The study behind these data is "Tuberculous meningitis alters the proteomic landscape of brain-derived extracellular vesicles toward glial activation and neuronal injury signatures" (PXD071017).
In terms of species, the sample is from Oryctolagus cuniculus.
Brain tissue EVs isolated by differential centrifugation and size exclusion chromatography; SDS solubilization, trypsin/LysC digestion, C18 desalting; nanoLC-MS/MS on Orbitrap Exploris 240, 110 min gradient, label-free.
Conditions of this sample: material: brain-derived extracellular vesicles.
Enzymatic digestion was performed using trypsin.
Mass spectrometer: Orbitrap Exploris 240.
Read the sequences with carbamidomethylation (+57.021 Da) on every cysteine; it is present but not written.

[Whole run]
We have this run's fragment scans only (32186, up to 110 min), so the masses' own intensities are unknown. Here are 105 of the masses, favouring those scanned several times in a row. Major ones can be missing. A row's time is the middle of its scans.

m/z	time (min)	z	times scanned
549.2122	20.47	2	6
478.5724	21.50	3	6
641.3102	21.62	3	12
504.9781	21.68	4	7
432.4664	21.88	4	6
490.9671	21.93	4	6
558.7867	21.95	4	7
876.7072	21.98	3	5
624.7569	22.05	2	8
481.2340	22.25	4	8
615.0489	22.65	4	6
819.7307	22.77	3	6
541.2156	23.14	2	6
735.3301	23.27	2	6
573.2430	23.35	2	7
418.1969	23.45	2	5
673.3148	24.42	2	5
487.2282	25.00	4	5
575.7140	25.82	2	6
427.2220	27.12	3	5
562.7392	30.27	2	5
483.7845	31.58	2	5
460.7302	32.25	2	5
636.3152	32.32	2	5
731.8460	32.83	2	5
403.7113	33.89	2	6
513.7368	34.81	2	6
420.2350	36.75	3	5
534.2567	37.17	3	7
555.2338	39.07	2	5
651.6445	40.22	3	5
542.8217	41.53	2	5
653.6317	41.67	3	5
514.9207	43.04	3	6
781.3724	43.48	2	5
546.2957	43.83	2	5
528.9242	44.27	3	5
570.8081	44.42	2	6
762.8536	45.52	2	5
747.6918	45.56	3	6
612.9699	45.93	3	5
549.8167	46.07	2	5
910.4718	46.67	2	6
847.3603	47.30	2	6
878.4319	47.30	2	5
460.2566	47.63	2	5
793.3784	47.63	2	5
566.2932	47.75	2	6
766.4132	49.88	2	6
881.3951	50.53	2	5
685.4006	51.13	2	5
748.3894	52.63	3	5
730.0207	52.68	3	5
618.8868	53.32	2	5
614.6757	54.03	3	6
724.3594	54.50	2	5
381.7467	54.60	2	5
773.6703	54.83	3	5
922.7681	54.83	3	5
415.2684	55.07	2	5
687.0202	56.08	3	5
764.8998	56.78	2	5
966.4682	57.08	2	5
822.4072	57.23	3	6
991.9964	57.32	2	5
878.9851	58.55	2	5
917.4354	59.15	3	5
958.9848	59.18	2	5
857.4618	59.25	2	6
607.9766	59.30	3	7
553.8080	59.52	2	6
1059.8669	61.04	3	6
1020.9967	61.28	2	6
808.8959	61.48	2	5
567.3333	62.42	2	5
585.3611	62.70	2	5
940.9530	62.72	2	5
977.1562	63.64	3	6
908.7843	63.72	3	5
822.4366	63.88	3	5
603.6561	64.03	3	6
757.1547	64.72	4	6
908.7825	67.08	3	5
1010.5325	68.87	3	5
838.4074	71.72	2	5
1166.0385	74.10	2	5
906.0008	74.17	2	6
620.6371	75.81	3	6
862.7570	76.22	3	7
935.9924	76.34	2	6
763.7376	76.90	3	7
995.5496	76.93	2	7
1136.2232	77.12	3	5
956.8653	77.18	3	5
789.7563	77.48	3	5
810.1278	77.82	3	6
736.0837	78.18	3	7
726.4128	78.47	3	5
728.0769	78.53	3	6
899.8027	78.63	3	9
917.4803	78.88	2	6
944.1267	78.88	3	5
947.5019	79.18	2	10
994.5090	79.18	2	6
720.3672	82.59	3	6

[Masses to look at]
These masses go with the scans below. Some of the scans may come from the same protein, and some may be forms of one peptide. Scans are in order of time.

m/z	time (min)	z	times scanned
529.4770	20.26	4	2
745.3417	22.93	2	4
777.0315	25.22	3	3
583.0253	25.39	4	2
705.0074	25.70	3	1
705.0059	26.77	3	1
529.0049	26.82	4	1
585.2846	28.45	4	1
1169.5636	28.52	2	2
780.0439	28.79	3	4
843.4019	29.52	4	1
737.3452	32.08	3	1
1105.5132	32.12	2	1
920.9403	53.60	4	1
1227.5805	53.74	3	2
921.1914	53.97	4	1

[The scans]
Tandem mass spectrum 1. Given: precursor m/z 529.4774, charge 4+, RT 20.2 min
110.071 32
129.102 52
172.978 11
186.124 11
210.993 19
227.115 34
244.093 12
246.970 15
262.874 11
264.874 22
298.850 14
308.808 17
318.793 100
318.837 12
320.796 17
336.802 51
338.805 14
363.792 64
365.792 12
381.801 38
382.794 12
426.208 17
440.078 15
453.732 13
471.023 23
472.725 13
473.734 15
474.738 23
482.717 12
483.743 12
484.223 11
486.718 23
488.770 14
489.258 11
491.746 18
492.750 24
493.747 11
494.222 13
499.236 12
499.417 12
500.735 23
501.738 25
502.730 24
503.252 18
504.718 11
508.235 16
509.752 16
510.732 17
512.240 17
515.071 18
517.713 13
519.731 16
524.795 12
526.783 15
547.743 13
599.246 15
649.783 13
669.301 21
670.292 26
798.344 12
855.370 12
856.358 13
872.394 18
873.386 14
Matched peaks: y2 +HA = 227.12, y4 +QE = 484.22, y5 +D = 599.25, y6 +A = 670.29, y8 +GE = 856.36, b8 = 873.39, b6-H2O = 669.30, b7-H2O = 798.34, b8-H2O = 855.37, immonium H = 110.07
Match: ESARQDEGKEEGEADQEHA (prob. 90%)

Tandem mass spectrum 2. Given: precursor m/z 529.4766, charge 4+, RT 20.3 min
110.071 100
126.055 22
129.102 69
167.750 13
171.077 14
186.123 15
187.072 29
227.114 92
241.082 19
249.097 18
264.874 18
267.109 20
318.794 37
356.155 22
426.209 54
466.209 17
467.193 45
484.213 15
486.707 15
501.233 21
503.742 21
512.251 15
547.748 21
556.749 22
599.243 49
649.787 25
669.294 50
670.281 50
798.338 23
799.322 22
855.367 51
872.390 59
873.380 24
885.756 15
The same precursor as scan 1 and at about the same time. The peaks in common include scan 1's b8, y2, y4, y5 and y6.
Matched peaks: y2 +HA = 227.11, y3 +E = 356.16, y4 +Q = 484.21, y5 +D = 599.24, y6 +A = 670.28, y7 +E = 799.32, b8 = 873.38, b9^2 +K = 501.23, y4-H2O = 466.21, y4-NH3 = 467.19, b4-H2O = 426.21, b6-H2O = 669.29, b7-H2O = 798.34, b8-H2O = 855.37, b10-H2O^2 = 556.75, b12-H2O^2 = 649.79, GK internal = 186.12, EG internal = 187.07, EH-H2O internal = 249.10, EH internal = 267.11, immonium H = 110.07
Match: ESARQDEGKEEGEADQEHA (prob. 90%)

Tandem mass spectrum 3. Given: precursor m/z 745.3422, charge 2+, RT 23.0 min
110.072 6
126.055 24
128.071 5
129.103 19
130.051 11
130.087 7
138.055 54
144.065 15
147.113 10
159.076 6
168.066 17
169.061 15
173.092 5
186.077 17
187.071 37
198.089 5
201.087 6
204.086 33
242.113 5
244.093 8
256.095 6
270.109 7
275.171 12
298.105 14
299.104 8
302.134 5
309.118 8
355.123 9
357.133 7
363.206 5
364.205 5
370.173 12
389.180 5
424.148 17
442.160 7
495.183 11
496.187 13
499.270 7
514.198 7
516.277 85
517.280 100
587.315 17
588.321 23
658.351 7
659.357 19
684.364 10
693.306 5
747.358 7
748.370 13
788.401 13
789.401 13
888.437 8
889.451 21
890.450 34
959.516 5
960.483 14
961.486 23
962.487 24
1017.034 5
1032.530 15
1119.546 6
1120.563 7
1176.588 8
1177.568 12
Matched peaks: y1 +K = 147.11, y3 +GA = 275.17, y6 +PGS = 516.28, y7 +A = 587.32, y8 +A = 658.35, y10 +TE = 888.44, b2 +EG = 187.07, y1-H2O = 129.10, y1-NH3 = 130.09, b2-H2O = 169.06, b3-H2O = 298.11, b4-H2O = 355.12, b5-H2O = 442.16, a2 = 159.08, PGS internal = 242.11, GEG internal = 244.09, ATE internal = 302.13, PGSGA internal = 370.17
Match: EGEGSAATEAAPGSGAK (prob. 90%)

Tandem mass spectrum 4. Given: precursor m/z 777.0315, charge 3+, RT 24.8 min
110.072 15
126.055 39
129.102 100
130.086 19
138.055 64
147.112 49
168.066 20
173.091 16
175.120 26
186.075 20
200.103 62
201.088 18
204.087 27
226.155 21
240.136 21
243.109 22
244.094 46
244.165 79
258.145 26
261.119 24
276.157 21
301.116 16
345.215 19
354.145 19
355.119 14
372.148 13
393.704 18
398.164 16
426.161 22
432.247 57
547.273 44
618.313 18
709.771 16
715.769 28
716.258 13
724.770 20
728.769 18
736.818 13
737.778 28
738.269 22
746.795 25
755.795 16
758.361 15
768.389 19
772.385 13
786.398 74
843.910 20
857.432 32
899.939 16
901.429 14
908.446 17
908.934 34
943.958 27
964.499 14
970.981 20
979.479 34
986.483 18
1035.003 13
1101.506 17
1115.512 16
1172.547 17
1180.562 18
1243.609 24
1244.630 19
Matched peaks: y1 +K = 147.11, y2 +E = 276.16, y4 +GV = 432.25, y5 +D = 547.27, y6 +A = 618.31, y8 +PA = 786.40, y8^2 = 393.70, y9 +A = 857.43, y10 +E = 986.48, y11 +E = 1115.51, y12 +K = 1243.61, y16^2 = 843.91, y17^2 +E = 908.45, y18^2 +A = 943.96, y19^2 +A = 979.48, b3 +GDA = 244.09, b4 +Q = 372.15, b14^2 = 736.82, y1-H2O = 129.10, y1-NH3 = 130.09, y2-H2O = 258.15, y8-H2O = 768.39, y20-NH3^2 = 1035.00, b4-H2O = 354.15, b4-NH3 = 355.12, b5-NH3 = 426.16, AE-CO internal = 173.09, AQ internal = 200.10, AE internal = 201.09, APA internal = 240.14
Match: GDAQAAEADEKKEEAPAADGVEK (prob. 99%)

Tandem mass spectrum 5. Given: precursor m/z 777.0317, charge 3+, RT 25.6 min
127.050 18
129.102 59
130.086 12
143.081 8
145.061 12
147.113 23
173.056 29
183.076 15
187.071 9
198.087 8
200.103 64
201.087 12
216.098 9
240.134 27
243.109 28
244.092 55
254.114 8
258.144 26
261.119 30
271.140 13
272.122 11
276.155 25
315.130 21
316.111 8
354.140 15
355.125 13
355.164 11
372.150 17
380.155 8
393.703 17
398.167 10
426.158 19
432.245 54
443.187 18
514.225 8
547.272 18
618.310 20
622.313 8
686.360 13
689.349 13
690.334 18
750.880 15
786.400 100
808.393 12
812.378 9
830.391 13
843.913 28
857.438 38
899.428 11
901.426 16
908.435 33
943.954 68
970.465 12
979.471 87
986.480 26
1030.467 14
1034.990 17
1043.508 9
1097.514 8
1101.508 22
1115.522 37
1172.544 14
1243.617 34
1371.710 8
The same precursor as scan 4. Shared peaks include that scan's y9, y10, y11, y12, y16^2, y17^2, y18^2 and y19^2.
Matched peaks: y1 +K = 147.11, y2 +E = 276.16, y4 +GV = 432.25, y5 +D = 547.27, y6 +A = 618.31, y7 +A = 689.35, y8 +P = 786.40, y8^2 = 393.70, y9 +A = 857.44, y10 +E = 986.48, y11 +E = 1115.52, y12 +K = 1243.62, y12^2 = 622.31, y13 +K = 1371.71, y13^2 = 686.36, y14^2 +E = 750.88, y15^2 +D = 808.39, y16^2 +A = 843.91, y17^2 +E = 908.44, y18^2 +A = 943.95, y19^2 +A = 979.47, y20^2 +Q = 1043.51, b2 +GD = 173.06, b3 +A = 244.09, b4 +Q = 372.15, b5 +A = 443.19, b6 +A = 514.23, y1-H2O = 129.10, y1-NH3 = 130.09, y2-H2O = 258.14, y11-H2O = 1097.51, y17-H2O^2 = 899.43, y19-H2O^2 = 970.47, y20-NH3^2 = 1034.99, b4-H2O = 354.14, b4-NH3 = 355.13, b5-NH3 = 426.16, a2 = 145.06, a3 = 216.10, AA internal = 143.08, AE-H2O internal = 183.08, DA internal = 187.07, AQ internal = 200.10, AE internal = 201.09, APA internal = 240.13, AAE-H2O internal = 254.11, AQA internal = 271.14, AAE internal = 272.12, DAQ internal = 315.13, EAD internal = 316.11, PAAD internal = 355.16
Match: GDAQAAEADEKKEEAPAADGVEK (prob. 99%)

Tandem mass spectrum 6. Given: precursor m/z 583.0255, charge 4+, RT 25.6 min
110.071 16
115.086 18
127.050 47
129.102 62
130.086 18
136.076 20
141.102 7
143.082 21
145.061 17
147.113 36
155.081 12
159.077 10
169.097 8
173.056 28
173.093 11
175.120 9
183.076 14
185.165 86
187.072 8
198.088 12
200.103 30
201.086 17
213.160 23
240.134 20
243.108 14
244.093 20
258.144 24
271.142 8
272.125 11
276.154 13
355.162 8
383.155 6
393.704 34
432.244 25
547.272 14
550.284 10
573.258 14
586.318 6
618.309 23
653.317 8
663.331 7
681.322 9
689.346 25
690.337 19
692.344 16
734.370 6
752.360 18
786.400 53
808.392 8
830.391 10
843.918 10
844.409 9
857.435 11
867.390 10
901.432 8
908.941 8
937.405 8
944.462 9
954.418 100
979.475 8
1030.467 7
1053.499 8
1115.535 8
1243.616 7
Same neutral mass as scan 4, at another charge. The peaks in common include that scan's y5, y6, y8, y8^2, y9, y12, y16^2 and y19^2.
Matched peaks: y1 +K = 147.11, y2 +E = 276.15, y4 +GV = 432.24, y5 +D = 547.27, y6 +A = 618.31, y7 +A = 689.35, y8 +P = 786.40, y8^2 = 393.70, y9 +A = 857.44, y12 +KEE = 1243.62, y15^2 +DEK = 808.39, y16^2 +A = 843.92, y19^2 +AAE = 979.48, y19^3 = 653.32, b2 +GD = 173.06, b3 +A = 244.09, y1-H2O = 129.10, y1-NH3 = 130.09, y2-H2O = 258.14, a2 = 145.06, APA internal = 240.13, AQA internal = 271.14, AAE internal = 272.13, PAAD internal = 355.16
Match: GDAQAAEADEKKEEAPAADGVEK (prob. 99%)
Probable co-eluting peptide: LVSDANEQYK, charge 2, m/z 583.79; its peaks: b2 = 213.16, y5 = 681.32, y6 = 752.36, y7 = 867.39, y8 = 954.42

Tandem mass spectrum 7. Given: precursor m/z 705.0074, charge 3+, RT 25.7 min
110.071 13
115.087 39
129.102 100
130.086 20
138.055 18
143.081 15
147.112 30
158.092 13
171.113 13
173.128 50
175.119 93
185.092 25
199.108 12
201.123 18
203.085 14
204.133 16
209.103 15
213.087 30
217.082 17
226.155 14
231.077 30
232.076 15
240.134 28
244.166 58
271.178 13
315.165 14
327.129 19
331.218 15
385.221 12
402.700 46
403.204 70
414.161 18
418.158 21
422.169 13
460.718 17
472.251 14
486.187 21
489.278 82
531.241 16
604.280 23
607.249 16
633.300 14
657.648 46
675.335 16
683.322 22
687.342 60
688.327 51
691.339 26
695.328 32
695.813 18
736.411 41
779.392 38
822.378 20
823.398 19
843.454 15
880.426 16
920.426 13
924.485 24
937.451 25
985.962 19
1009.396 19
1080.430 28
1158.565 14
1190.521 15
Matched peaks: y1 +K = 147.11, y2 +P = 244.17, y8 = 843.45, y11 +AED = 1158.57, y13^2 +SK = 687.34, y15^2 +PS = 779.39, y18^2 +DNS = 937.45, y19^2 +P = 985.96, y19^3 = 657.65, b2 +AA = 143.08, b3 +P = 240.13, y1-H2O = 129.10, y1-NH3 = 130.09, y2-H2O = 226.16, a2 = 115.09, AAK internal = 271.18, PDN internal = 327.13, PDNS internal = 414.16
Match: AAPDNSPSSKAEDAAAKEEPK (prob. 90%)

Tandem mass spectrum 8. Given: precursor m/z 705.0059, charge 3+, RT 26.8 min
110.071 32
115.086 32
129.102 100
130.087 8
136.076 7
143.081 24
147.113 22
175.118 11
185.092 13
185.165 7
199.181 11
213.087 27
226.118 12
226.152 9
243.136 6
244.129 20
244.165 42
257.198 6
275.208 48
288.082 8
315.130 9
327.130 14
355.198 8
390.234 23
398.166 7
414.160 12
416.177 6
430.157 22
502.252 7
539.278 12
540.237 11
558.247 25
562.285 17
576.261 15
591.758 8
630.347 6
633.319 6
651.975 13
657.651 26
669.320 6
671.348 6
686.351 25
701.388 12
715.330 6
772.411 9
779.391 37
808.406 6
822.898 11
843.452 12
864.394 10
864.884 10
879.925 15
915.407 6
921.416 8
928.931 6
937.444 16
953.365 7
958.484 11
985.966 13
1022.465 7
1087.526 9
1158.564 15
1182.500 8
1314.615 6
The same precursor as scan 7. The peaks in common include that scan's y1, y2, y8, y11, y15^2, y18^2, y19^2 and y19^3.
Matched peaks: y1 +K = 147.11, y2 +P = 244.17, y4 +EE = 502.25, y5 +K = 630.35, y6 +A = 701.39, y7 +A = 772.41, y8 +A = 843.45, y9 +D = 958.48, y10 +E = 1087.53, y11 +A = 1158.56, y15^2 = 779.39, y16^2 +S = 822.90, y17^2 +N = 879.93, y18^2 +D = 937.44, y19^2 +P = 985.97, y19^3 = 657.65, b2 +AA = 143.08, y1-H2O = 129.10, y1-NH3 = 130.09, y3-H2O = 355.20, y18-NH3^2 = 928.93, a2 = 115.09, PDN internal = 327.13, APDN internal = 398.17, PDNS internal = 414.16
Match: AAPDNSPSSKAEDAAAKEEPK (prob. 99%)

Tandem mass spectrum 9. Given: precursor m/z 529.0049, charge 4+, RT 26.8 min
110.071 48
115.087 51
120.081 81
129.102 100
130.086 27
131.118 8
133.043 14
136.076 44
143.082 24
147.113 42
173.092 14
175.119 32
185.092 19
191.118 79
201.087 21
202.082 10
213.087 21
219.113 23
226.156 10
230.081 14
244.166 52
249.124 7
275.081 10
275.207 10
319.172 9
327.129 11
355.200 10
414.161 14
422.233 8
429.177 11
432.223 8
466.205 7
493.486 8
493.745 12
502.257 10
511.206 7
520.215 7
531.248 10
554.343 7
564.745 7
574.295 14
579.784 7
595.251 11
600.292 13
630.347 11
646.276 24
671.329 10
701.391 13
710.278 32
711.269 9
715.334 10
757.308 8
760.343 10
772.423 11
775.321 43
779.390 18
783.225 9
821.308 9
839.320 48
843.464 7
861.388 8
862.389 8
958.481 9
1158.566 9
The same neutral mass as scan 8, at another charge and at about the same time. The peaks in common include that scan's y4, y5, y6, y7, y8, y9, y11 and y15^2.
Matched peaks: y1 +K = 147.11, y2 +P = 244.17, y4 +EE = 502.26, y5 +K = 630.35, y6 +A = 701.39, y7 +A = 772.42, y8 +A = 843.46, y8^2 = 422.23, y9 +D = 958.48, y11 +AE = 1158.57, y11^2 = 579.78, y15^2 = 779.39, y19^4 = 493.49, b2 +AA = 143.08, y1-H2O = 129.10, y1-NH3 = 130.09, y2-H2O = 226.16, y3-H2O = 355.20, b18-NH3^2 = 862.39, a2 = 115.09, PDN internal = 327.13, PDNS internal = 414.16
Match: AAPDNSPSSKAEDAAAKEEPK (prob. 99%)
Probable co-eluting peptide: AFEDEM[Oxidation]SGR, charge 2, m/z 529.21; its peaks: y1 = 175.12, b2 = 219.11, y3 = 319.17, y4 = 466.21, y5 = 595.25, y6 = 710.28, y7 = 839.32

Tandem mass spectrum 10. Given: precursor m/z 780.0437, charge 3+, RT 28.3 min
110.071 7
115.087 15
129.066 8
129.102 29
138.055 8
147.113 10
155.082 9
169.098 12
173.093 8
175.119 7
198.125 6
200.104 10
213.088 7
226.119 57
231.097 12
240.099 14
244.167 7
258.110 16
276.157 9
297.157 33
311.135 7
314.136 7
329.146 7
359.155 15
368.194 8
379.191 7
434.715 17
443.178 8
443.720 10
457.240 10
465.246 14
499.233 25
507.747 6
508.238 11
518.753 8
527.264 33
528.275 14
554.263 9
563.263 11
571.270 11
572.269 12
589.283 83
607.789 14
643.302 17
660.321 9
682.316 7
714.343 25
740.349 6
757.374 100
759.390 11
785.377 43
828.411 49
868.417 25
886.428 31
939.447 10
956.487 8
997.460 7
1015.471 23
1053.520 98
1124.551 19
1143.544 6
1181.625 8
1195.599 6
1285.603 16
Matched peaks: y1 +K = 147.11, y2 +E = 276.16, y5 +PSE = 589.28, y6 +A = 660.32, y7 +P = 757.37, y7^2 = 379.19, y8 +A = 828.41, y10 +PQ = 1053.52, y10^2 = 527.26, y11 +A = 1124.55, y12 +A = 1195.60, b5 = 457.24, b6 +A = 528.28, b7 +D = 643.30, b8 +A = 714.34, b9 +A = 785.38, b10 +T = 886.43, b10^2 = 443.72, b11 +E = 1015.47, b11^2 = 508.24, b12 +Q = 1143.54, b12^2 = 572.27, b13^2 +A = 607.79, b14 +A = 1285.60, y1-H2O = 129.10, y5-H2O = 571.27, y7-NH3 = 740.35, y9-NH3 = 939.45, y10-NH3^2 = 518.75, y11-NH3^2 = 554.26, b4-H2O = 368.19, b10-H2O = 868.42, b10-H2O^2 = 434.72, b11-H2O = 997.46, b11-H2O^2 = 499.23, b12-H2O^2 = 563.26, GA internal = 129.07, AT-H2O internal = 155.08, AP internal = 169.10, AT internal = 173.09, PQ-CO internal = 198.13, QA internal = 200.10, TE-H2O internal = 213.09, PQ internal = 226.12, TE internal = 231.10, EQ-H2O internal = 240.10, EQ internal = 258.11, APQ internal = 297.16, EQA-H2O internal = 311.14, PSE internal = 314.14, EQA internal = 329.15, TEQ internal = 359.16, PSEE internal = 443.18, PQAPA internal = 465.25
Match: KAEGAADAATEQAAPQAPAPSEEK (prob. 99%)

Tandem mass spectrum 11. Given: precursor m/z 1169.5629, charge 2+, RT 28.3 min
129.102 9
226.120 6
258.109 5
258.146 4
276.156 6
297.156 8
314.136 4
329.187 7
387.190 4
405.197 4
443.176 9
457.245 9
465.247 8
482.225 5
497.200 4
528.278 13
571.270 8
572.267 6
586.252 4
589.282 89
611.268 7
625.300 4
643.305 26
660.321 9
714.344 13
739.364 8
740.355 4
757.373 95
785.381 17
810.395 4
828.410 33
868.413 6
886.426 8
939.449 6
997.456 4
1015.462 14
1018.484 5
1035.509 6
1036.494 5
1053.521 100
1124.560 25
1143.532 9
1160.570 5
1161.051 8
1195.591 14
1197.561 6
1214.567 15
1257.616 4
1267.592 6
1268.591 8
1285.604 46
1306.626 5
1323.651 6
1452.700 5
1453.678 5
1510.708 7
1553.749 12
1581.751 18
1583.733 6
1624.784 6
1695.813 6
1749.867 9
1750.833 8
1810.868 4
Same neutral mass as scan 10, in a different charge state and at about the same time. Recurring here: scan 10's y2, y5, y6, y7, y8, y10, y11 and y12.
Matched peaks: y2 +EK = 276.16, y3 +E = 405.20, y5 +PS = 589.28, y6 +A = 660.32, y7 +P = 757.37, y8 +A = 828.41, y10 +PQ = 1053.52, y11 +A = 1124.56, y12 +A = 1195.59, y13 +Q = 1323.65, y14 +E = 1452.70, y15 +T = 1553.75, y16 +A = 1624.78, y17 +A = 1695.81, y18 +D = 1810.87, b3 +KAE = 329.19, b5 +GA = 457.25, b6 +A = 528.28, b7 +D = 643.31, b8 +A = 714.34, b9 +A = 785.38, b10 +T = 886.43, b11 +E = 1015.46, b12 +Q = 1143.53, b12^2 = 572.27, b13 +A = 1214.57, b14 +A = 1285.60, b16 +PQ = 1510.71, b17 +A = 1581.75, y1-H2O = 129.10, y2-H2O = 258.15, y3-H2O = 387.19, y5-H2O = 571.27, y7-H2O = 739.36, y7-NH3 = 740.36, y8-H2O = 810.40, y9-NH3 = 939.45, y10-H2O = 1035.51, y10-NH3 = 1036.49, y13-NH3 = 1306.63, b7-H2O = 625.30, b10-H2O = 868.41, b11-H2O = 997.46, b14-H2O = 1267.59, b14-NH3 = 1268.59, a14 = 1257.62, p-H2O^2 = 1160.57, p-NH3^2 = 1161.05, PQ internal = 226.12, EQ internal = 258.11, APQ internal = 297.16, PSE internal = 314.14, PSEE internal = 443.18, PQAPA internal = 465.25, PAPSE internal = 482.23, PAPSEE internal = 611.27
Match: KAEGAADAATEQAAPQAPAPSEEK (prob. 99%)

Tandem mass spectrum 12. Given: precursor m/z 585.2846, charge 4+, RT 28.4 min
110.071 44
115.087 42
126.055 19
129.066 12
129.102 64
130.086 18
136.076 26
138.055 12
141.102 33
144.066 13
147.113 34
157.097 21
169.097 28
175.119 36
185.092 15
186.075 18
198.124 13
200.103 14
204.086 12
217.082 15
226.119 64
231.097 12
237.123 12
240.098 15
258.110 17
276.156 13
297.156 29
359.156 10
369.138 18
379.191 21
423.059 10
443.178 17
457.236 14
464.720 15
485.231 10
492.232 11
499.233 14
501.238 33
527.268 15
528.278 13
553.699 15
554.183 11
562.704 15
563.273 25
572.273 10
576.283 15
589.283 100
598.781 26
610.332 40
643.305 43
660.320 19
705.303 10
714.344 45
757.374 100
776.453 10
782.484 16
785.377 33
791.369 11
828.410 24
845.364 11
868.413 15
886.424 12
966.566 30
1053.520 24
The same neutral mass as scan 10, in a different charge state and at about the same time. The peaks in common include scan 10's y2, y5, y6, y7, y7^2, y8, y10 and y10^2.
Matched peaks: y1 +K = 147.11, y2 +E = 276.16, y4 +SE = 492.23, y5 +P = 589.28, y6 +A = 660.32, y7 +P = 757.37, y7^2 = 379.19, y8 +A = 828.41, y10 +PQ = 1053.52, y10^2 = 527.27, b5 = 457.24, b6 +A = 528.28, b7 +D = 643.31, b8 +A = 714.34, b9 +A = 785.38, b10 +T = 886.42, b12^2 +EQ = 572.27, y1-H2O = 129.10, y1-NH3 = 130.09, b4-NH3^2 = 185.09, b10-H2O = 868.41, b11-H2O^2 = 499.23, b13-H2O^2 = 598.78, GA internal = 129.07, AP-CO internal = 141.10, AP internal = 169.10, PQ-CO internal = 198.12, QA internal = 200.10, SE internal = 217.08, PQ internal = 226.12, TE internal = 231.10, EQ-H2O internal = 240.10, EQ internal = 258.11, APQ internal = 297.16, TEQ internal = 359.16, PSEE internal = 443.18
Match: KAEGAADAATEQAAPQAPAPSEEK (prob. 99%)

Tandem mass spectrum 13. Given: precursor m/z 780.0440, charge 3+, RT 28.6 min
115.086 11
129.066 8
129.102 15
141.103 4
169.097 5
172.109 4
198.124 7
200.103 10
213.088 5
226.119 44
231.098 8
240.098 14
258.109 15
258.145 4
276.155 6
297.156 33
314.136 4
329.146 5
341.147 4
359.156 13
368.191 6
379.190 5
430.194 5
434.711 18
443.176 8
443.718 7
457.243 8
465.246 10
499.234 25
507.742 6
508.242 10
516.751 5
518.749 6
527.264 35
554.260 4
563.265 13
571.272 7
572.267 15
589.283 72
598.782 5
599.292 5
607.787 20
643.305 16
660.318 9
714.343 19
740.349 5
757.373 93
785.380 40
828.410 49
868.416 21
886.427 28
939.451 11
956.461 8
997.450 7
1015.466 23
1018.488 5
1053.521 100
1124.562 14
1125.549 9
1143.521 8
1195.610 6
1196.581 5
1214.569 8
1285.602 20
The same neutral mass as scan 12, in a different charge state and at about the same time. Recurring here: scan 12's y2, y5, y6, y7, y7^2, y8, y10 and y10^2.
Matched peaks: y2 +EK = 276.16, y5 +PSE = 589.28, y6 +A = 660.32, y7 +P = 757.37, y7^2 = 379.19, y8 +A = 828.41, y9 +Q = 956.46, y10 +P = 1053.52, y10^2 = 527.26, y11 +A = 1124.56, b5 = 457.24, b7 +AD = 643.31, b8 +A = 714.34, b9 +A = 785.38, b10 +T = 886.43, b10^2 = 443.72, b11 +E = 1015.47, b11^2 = 508.24, b12 +Q = 1143.52, b12^2 = 572.27, b13 +A = 1214.57, b13^2 = 607.79, b14 +A = 1285.60, y1-H2O = 129.10, y2-H2O = 258.15, y5-H2O = 571.27, y7-NH3 = 740.35, y9-NH3 = 939.45, y10-NH3^2 = 518.75, b4-H2O = 368.19, b10-H2O = 868.42, b10-H2O^2 = 434.71, b11-H2O = 997.45, b11-H2O^2 = 499.23, b12-H2O^2 = 563.27, b13-H2O^2 = 598.78, GA internal = 129.07, AP-CO internal = 141.10, AP internal = 169.10, QA-CO internal = 172.11, PQ-CO internal = 198.12, QA internal = 200.10, TE-H2O internal = 213.09, PQ internal = 226.12, TE internal = 231.10, EQ-H2O internal = 240.10, EQ internal = 258.11, APQ internal = 297.16, PSE internal = 314.14, EQA internal = 329.15, TEQ-H2O internal = 341.15, TEQ internal = 359.16, ATEQ internal = 430.19, PSEE internal = 443.18, PQAPA internal = 465.25
Match: KAEGAADAATEQAAPQAPAPSEEK (prob. 99%)

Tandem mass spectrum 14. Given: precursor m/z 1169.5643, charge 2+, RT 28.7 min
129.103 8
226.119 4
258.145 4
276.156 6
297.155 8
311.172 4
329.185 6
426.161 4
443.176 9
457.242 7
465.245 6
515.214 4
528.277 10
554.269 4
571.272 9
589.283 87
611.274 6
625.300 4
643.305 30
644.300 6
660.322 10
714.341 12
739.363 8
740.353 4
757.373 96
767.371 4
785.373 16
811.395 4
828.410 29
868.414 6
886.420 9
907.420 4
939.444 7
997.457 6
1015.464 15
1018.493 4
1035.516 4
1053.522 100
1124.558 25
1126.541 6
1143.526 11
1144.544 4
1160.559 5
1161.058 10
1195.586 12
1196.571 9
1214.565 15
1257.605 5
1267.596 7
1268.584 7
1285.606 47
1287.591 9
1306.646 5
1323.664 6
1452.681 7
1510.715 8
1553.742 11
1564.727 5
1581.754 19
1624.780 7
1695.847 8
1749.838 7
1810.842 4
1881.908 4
The same precursor as scan 11 and at about the same time. Shared peaks include that scan's y10, y11, y12, y13, y14, y15, y16 and y18.
Matched peaks: y2 +EK = 276.16, y5 +PSE = 589.28, y6 +A = 660.32, y7 +P = 757.37, y8 +A = 828.41, y10 +PQ = 1053.52, y11 +A = 1124.56, y12 +A = 1195.59, y13 +Q = 1323.66, y14 +E = 1452.68, y15 +T = 1553.74, y16 +A = 1624.78, y18 +DA = 1810.84, b3 +KAE = 329.19, b5 +GA = 457.24, b6 +A = 528.28, b7 +D = 643.31, b8 +A = 714.34, b9 +A = 785.37, b10 +T = 886.42, b11 +E = 1015.46, b12 +Q = 1143.53, b13 +A = 1214.57, b14 +A = 1285.61, b16 +PQ = 1510.72, b17 +A = 1581.75, b19 +PA = 1749.84, y1-H2O = 129.10, y2-H2O = 258.15, y5-H2O = 571.27, y7-H2O = 739.36, y7-NH3 = 740.35, y8-NH3 = 811.40, y9-NH3 = 939.44, y10-H2O = 1035.52, b3-H2O = 311.17, b7-H2O = 625.30, b9-H2O = 767.37, b10-H2O = 868.41, b11-H2O = 997.46, b14-H2O = 1267.60, b14-NH3 = 1268.58, b17-NH3 = 1564.73, a14 = 1257.61, p-H2O^2 = 1160.56, p-NH3^2 = 1161.06, PQ internal = 226.12, APQ internal = 297.16, PSEE internal = 443.18, PQAPA internal = 465.25
Match: KAEGAADAATEQAAPQAPAPSEEK (prob. 99%)

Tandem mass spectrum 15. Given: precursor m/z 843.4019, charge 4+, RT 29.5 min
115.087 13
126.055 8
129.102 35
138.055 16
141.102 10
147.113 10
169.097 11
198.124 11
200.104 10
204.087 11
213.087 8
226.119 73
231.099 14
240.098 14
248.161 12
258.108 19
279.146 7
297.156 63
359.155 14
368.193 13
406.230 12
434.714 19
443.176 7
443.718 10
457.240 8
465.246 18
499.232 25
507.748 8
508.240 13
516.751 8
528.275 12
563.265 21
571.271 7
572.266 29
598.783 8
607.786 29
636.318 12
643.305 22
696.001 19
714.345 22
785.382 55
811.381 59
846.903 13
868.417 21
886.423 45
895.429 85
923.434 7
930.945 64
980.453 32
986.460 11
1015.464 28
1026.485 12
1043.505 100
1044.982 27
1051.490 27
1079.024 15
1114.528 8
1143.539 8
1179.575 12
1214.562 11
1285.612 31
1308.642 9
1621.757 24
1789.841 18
Compared with scan 14, the neutral mass is about 1032.46 Da heavier. Recurring here: that scan's b7, b8, b9, b10, b11, b12, b13 and b14. Shifted by that mass: that scan's y2 to 1308.64 (y13 here), y5 to 1621.76 (y16 here), y7 to 1789.84 (y18 here).
Matched peaks: y1 +K = 147.11, y2 +T = 248.16, y4 +SA = 406.23, y6 +TE = 636.32, y9 +SAE = 923.43, y10 +G = 980.45, y11 +A = 1051.49, y12 +K = 1179.58, y13 +E = 1308.64, y16 +PSE = 1621.76, y16^2 = 811.38, y17^2 +A = 846.90, y18 +P = 1789.84, y18^2 = 895.43, y19^2 +A = 930.95, y21^2 +PQ = 1043.51, y21^3 = 696.00, y22^2 +A = 1079.02, y23^2 +A = 1114.53, b5 = 457.24, b6 +A = 528.28, b7 +D = 643.31, b8 +A = 714.35, b9 +A = 785.38, b10 +T = 886.42, b10^2 = 443.72, b11 +E = 1015.46, b11^2 = 508.24, b12 +Q = 1143.54, b12^2 = 572.27, b13 +A = 1214.56, b13^2 = 607.79, b14 +A = 1285.61, y1-H2O = 129.10, y20-NH3^2 = 986.46, b4-H2O = 368.19, b10-H2O = 868.42, b10-H2O^2 = 434.71, b11-H2O^2 = 499.23, b12-H2O^2 = 563.27, b13-H2O^2 = 598.78, AP-CO internal = 141.10, AP internal = 169.10, PQ-CO internal = 198.12, QA internal = 200.10, TE-H2O internal = 213.09, PQ internal = 226.12, TE internal = 231.10, EQ-H2O internal = 240.10, EQ internal = 258.11, APQ internal = 297.16, TEQ internal = 359.16, PSEE internal = 443.18, PQAPA internal = 465.25, PSEEK internal = 571.27
Match: KAEGAADAATEQAAPQAPAPSEEKAGSAETESATK (prob. 99%)

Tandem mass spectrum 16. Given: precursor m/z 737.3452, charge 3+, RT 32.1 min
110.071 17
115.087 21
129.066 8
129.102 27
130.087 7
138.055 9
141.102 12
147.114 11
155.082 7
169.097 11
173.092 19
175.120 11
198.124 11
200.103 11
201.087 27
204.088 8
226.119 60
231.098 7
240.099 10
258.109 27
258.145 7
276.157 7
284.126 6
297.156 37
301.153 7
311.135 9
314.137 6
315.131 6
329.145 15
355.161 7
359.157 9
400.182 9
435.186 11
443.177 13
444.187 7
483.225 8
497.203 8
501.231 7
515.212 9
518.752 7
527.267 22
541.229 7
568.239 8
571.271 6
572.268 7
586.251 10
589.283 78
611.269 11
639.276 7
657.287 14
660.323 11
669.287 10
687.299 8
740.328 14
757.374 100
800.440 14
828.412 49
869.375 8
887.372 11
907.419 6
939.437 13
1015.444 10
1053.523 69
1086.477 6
Against scan 10, this peptide measures about 128.10 Da lighter. Shared peaks include that scan's y1, y2, y5, y6, y7, y8, y10 and y10^2. Moved by the same mass: that scan's b5 to 329.15 (b4 here), b6 to 400.18 (b5 here), b7 to 515.21 (b6 here), b8 to 586.25 (b7 here), b9 to 657.29 (b8 here).
Matched peaks: y1 +K = 147.11, y2 +E = 276.16, y5 +PSE = 589.28, y6 +A = 660.32, y7 +P = 757.37, y8 +A = 828.41, y10 +PQ = 1053.52, y10^2 = 527.27, b2 +AE = 201.09, b3 +G = 258.11, b4 +A = 329.15, b5 +A = 400.18, b6 +D = 515.21, b7 +A = 586.25, b8 +A = 657.29, b10 +TE = 887.37, b11 +Q = 1015.44, b12 +A = 1086.48, y1-H2O = 129.10, y1-NH3 = 130.09, y2-H2O = 258.15, y5-H2O = 571.27, y9-NH3 = 939.44, y10-NH3^2 = 518.75, b3-H2O = 240.10, b4-H2O = 311.14, b6-H2O = 497.20, b7-H2O = 568.24, b8-H2O = 639.28, b9-H2O = 740.33, b10-H2O = 869.38, a2 = 173.09, a4 = 301.15, GA internal = 129.07, AP-CO internal = 141.10, AP internal = 169.10, PQ-CO internal = 198.12, QA internal = 200.10, PQ internal = 226.12, TE internal = 231.10, APQ internal = 297.16, PSE internal = 314.14, GAAD internal = 315.13, TEQ internal = 359.16, PSEE internal = 443.18, PAPSEE internal = 611.27
Match: AEGAADAATEQAAPQAPAPSEEK (prob. 99%)

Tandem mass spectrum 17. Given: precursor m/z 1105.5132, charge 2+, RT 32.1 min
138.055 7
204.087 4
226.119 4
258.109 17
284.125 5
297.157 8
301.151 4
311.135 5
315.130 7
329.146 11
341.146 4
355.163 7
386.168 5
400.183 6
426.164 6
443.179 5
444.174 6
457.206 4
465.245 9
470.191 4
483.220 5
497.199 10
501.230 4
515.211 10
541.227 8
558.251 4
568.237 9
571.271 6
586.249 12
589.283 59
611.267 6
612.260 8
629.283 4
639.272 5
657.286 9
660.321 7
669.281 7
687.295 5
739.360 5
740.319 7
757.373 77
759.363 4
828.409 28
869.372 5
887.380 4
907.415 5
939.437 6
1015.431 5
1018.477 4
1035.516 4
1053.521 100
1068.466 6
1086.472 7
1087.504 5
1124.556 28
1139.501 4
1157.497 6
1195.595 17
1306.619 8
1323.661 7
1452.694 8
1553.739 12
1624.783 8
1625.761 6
Same neutral mass as scan 16, in a different charge state and at about the same time. The peaks in common include that scan's b10, b11, b12, y5, y6, y7, y8 and y10.
Matched peaks: y5 = 589.28, y6 +A = 660.32, y7 +P = 757.37, y8 +A = 828.41, y10 +PQ = 1053.52, y11 +A = 1124.56, y12 +A = 1195.60, y13 +Q = 1323.66, y14 +E = 1452.69, y15 +T = 1553.74, y16 +A = 1624.78, b3 +AEG = 258.11, b4 +A = 329.15, b5 +A = 400.18, b6 +D = 515.21, b7 +A = 586.25, b8 +A = 657.29, b10 +TE = 887.38, b11 +Q = 1015.43, b12 +A = 1086.47, b13 +A = 1157.50, y5-H2O = 571.27, y7-H2O = 739.36, y9-NH3 = 939.44, y10-H2O = 1035.52, y13-NH3 = 1306.62, b4-H2O = 311.14, b6-H2O = 497.20, b7-H2O = 568.24, b8-H2O = 639.27, b9-H2O = 740.32, b10-H2O = 869.37, b12-H2O = 1068.47, b13-H2O = 1139.50, a4 = 301.15, a7 = 558.25, PQ internal = 226.12, APQ internal = 297.16, GAAD internal = 315.13, PSEE internal = 443.18, PQAPA internal = 465.25, PAPSEE internal = 611.27
Match: AEGAADAATEQAAPQAPAPSEEK (prob. 99%)

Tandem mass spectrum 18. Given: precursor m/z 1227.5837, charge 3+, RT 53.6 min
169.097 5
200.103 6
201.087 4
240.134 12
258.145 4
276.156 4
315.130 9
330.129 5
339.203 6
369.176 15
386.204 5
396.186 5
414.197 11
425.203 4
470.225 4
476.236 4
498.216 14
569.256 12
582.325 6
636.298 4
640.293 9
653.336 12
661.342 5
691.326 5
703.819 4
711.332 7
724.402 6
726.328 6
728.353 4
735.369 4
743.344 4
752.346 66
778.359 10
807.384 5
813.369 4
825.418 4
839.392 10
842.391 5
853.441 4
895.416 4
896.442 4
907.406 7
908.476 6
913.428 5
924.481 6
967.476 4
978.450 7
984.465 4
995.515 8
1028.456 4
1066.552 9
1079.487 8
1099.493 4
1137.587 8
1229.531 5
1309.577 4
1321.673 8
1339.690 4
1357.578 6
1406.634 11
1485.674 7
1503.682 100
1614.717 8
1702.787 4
Matched peaks: y2 +EK = 276.16, y4 +AE = 476.24, y6 +SQ = 691.33, y7 +S = 778.36, y8 +E = 907.41, y10 +TA = 1079.49, y12 +TE = 1309.58, y13 +P = 1406.63, y13^2 = 703.82, y14 +P = 1503.68, y14^2 = 752.35, y16 +AQ = 1702.79, b2 +QA = 200.10, b3 +D = 315.13, b4 +V = 414.20, b9 = 853.44, b10 +A = 924.48, b11 +A = 995.52, b12 +A = 1066.55, b13 +A = 1137.59, b15 +TT = 1339.69, y2-H2O = 258.15, y14-H2O = 1485.67, y14-H2O^2 = 743.34, y15-NH3 = 1614.72, b4-H2O = 396.19, b7-NH3 = 636.30, b8-NH3 = 735.37, b15-H2O = 1321.67, a4 = 386.20, PA internal = 169.10, AE internal = 201.09, PAA internal = 240.13, AEE internal = 330.13, VPAA internal = 339.20, PAAE internal = 369.18, PPTE internal = 425.20, PAAEE internal = 498.22, PAAEEA internal = 569.26
Match: QADVPAAVTAAAATTPAAEEAAAQPPTETAESSQAEEK (prob. 98%)

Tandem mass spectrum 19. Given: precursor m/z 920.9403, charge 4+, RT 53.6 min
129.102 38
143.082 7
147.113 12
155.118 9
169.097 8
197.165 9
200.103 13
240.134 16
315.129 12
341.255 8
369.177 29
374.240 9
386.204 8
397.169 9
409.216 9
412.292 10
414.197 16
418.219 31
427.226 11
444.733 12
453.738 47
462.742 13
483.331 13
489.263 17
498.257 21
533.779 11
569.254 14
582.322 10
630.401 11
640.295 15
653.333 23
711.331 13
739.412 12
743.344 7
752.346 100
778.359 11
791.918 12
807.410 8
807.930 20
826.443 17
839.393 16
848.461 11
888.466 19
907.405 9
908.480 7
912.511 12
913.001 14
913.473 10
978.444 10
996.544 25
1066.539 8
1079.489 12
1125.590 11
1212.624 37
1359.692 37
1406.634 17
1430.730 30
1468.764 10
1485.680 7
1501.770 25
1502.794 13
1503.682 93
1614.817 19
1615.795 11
Same neutral mass as scan 18, at another charge and at about the same time. Shared peaks include scan 18's b3, b4, y7, y8, y10, y13, y14 and y14^2.
Matched peaks: y1 +K = 147.11, y7 = 778.36, y8 +E = 907.41, y9 +A = 978.44, y10 +T = 1079.49, y13 +PTE = 1406.63, y14 +P = 1503.68, y14^2 = 752.35, b2 +QA = 200.10, b3 +D = 315.13, b4 +V = 414.20, b7 +PAA = 653.33, y1-H2O = 129.10, y14-H2O = 1485.68, y14-H2O^2 = 743.34, b4-NH3 = 397.17, a4 = 386.20, PAA internal = 240.13, PAAE internal = 369.18, PAAEEA internal = 569.25
Match: QADVPAAVTAAAATTPAAEEAAAQPPTETAESSQAEEK (prob. 90%)
Probable co-eluting peptide: KVLAAFSEGLSHLDNLK, charge 2, m/z 921.51; its peaks: b3 = 341.26, y3 = 374.24, b4 = 412.29, b5 = 483.33, b6 = 630.40, y6 = 739.41, y7 = 826.44, y9 = 996.54, y10 = 1125.59, y11 = 1212.62, y12 = 1359.69, y13 = 1430.73, y14 = 1501.77

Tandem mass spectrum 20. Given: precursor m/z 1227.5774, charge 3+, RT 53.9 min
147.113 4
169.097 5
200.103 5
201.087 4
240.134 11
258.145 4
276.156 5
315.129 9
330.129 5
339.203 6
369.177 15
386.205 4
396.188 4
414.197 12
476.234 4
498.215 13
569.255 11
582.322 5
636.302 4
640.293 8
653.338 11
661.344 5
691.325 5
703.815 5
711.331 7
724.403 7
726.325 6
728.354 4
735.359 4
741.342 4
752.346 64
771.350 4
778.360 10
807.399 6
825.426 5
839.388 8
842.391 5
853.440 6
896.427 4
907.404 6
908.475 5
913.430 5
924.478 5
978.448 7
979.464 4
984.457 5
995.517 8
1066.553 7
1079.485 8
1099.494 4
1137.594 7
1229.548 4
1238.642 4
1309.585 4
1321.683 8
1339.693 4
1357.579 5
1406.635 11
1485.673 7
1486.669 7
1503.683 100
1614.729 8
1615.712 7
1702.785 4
The same precursor as scan 18 and at about the same time. Recurring here: that scan's y8, y10, y12, y13, y13^2, y14, y14^2 and y16.
Matched peaks: y1 +K = 147.11, y2 +E = 276.16, y4 +AE = 476.23, y6 +SQ = 691.33, y7 +S = 778.36, y8 +E = 907.40, y9 +A = 978.45, y10 +T = 1079.49, y12 +TE = 1309.59, y13 +P = 1406.64, y13^2 = 703.82, y14 +P = 1503.68, y14^2 = 752.35, y16 +AQ = 1702.79, b2 +QA = 200.10, b3 +D = 315.13, b4 +V = 414.20, b9 = 853.44, b10 +A = 924.48, b11 +A = 995.52, b12 +A = 1066.55, b13 +A = 1137.59, b14 +T = 1238.64, b15 +T = 1339.69, y2-H2O = 258.15, y14-H2O = 1485.67, y14-NH3 = 1486.67, y15-NH3 = 1614.73, b4-H2O = 396.19, b7-NH3 = 636.30, b8-NH3 = 735.36, b15-H2O = 1321.68, a4 = 386.21, PA internal = 169.10, AE internal = 201.09, PAA internal = 240.13, AEE internal = 330.13, VPAA internal = 339.20, PAAE internal = 369.18, PAAEEA internal = 569.26
Match: QADVPAAVTAAAATTPAAEEAAAQPPTETAESSQAEEK (prob. 90%)

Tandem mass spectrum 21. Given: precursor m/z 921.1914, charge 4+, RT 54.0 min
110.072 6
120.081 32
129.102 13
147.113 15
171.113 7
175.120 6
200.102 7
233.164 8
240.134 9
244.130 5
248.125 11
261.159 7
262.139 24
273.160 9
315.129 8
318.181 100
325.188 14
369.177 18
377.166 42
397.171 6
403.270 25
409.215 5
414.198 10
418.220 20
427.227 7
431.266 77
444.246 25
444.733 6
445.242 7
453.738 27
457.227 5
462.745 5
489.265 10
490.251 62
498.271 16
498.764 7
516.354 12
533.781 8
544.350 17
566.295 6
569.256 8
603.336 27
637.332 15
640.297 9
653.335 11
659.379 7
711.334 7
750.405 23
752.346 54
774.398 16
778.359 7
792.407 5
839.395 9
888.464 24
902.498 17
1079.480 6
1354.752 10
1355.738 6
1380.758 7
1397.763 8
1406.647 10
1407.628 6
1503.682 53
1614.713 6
Matched peaks: y1 +K = 147.11, y7 = 778.36, y10 +TAE = 1079.48, y13 +PTE = 1406.65, y14 +P = 1503.68, y14^2 = 752.35, b2 +QA = 200.10, b3 +D = 315.13, b4 +V = 414.20, b7 +PAA = 653.34, y1-H2O = 129.10, y15-NH3 = 1614.71, b4-NH3 = 397.17
Match: QADVPAAVTAAAATTPAAEEAAAQPPTETAESSQAEEK at M+1 (prob. 60%)

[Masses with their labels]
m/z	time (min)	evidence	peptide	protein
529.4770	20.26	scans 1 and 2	ESARQDEGKEEGEADQEHA	GAP43
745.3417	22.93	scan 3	EGEGSAATEAAPGSGAK	GAP43
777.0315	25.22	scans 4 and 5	GDAQAAEADEKKEEAPAADGVEK	GAP43
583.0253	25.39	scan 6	GDAQAAEADEKKEEAPAADGVEK	GAP43
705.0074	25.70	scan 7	AAPDNSPSSKAEDAAAKEEPK	GAP43
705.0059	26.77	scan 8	AAPDNSPSSKAEDAAAKEEPK	GAP43
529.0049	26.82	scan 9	AAPDNSPSSKAEDAAAKEEPK	GAP43
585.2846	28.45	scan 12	KAEGAADAATEQAAPQAPAPSEEK	GAP43
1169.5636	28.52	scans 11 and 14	KAEGAADAATEQAAPQAPAPSEEK	GAP43
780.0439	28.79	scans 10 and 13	KAEGAADAATEQAAPQAPAPSEEK	GAP43
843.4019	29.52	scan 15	KAEGAADAATEQAAPQAPAPSEEKAGSAETESATK	GAP43
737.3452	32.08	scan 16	AEGAADAATEQAAPQAPAPSEEK	GAP43
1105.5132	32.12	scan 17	AEGAADAATEQAAPQAPAPSEEK	GAP43
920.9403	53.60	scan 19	QADVPAAVTAAAATTPAAEEAAAQPPTETAESSQAEEK	GAP43
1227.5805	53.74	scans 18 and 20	QADVPAAVTAAAATTPAAEEAAAQPPTETAESSQAEEK	GAP43
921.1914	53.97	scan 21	QADVPAAVTAAAATTPAAEEAAAQPPTETAESSQAEEK at M+1 (uncertain)	GAP43, if the peptide is right

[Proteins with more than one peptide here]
- Scans 1, 2, 3, 4, 5, 6, 7, 8, 9, 10, 11, 12, 13, 14, 15, 16, 17, 18, 19 and 20: 8 peptides of Neuromodulin (GAP43, A0A5F9CXN2). These scans cover residues 232-254, 256-272, 288-381 and 392-410 of its 410 residues. Scan 21 may belong here too.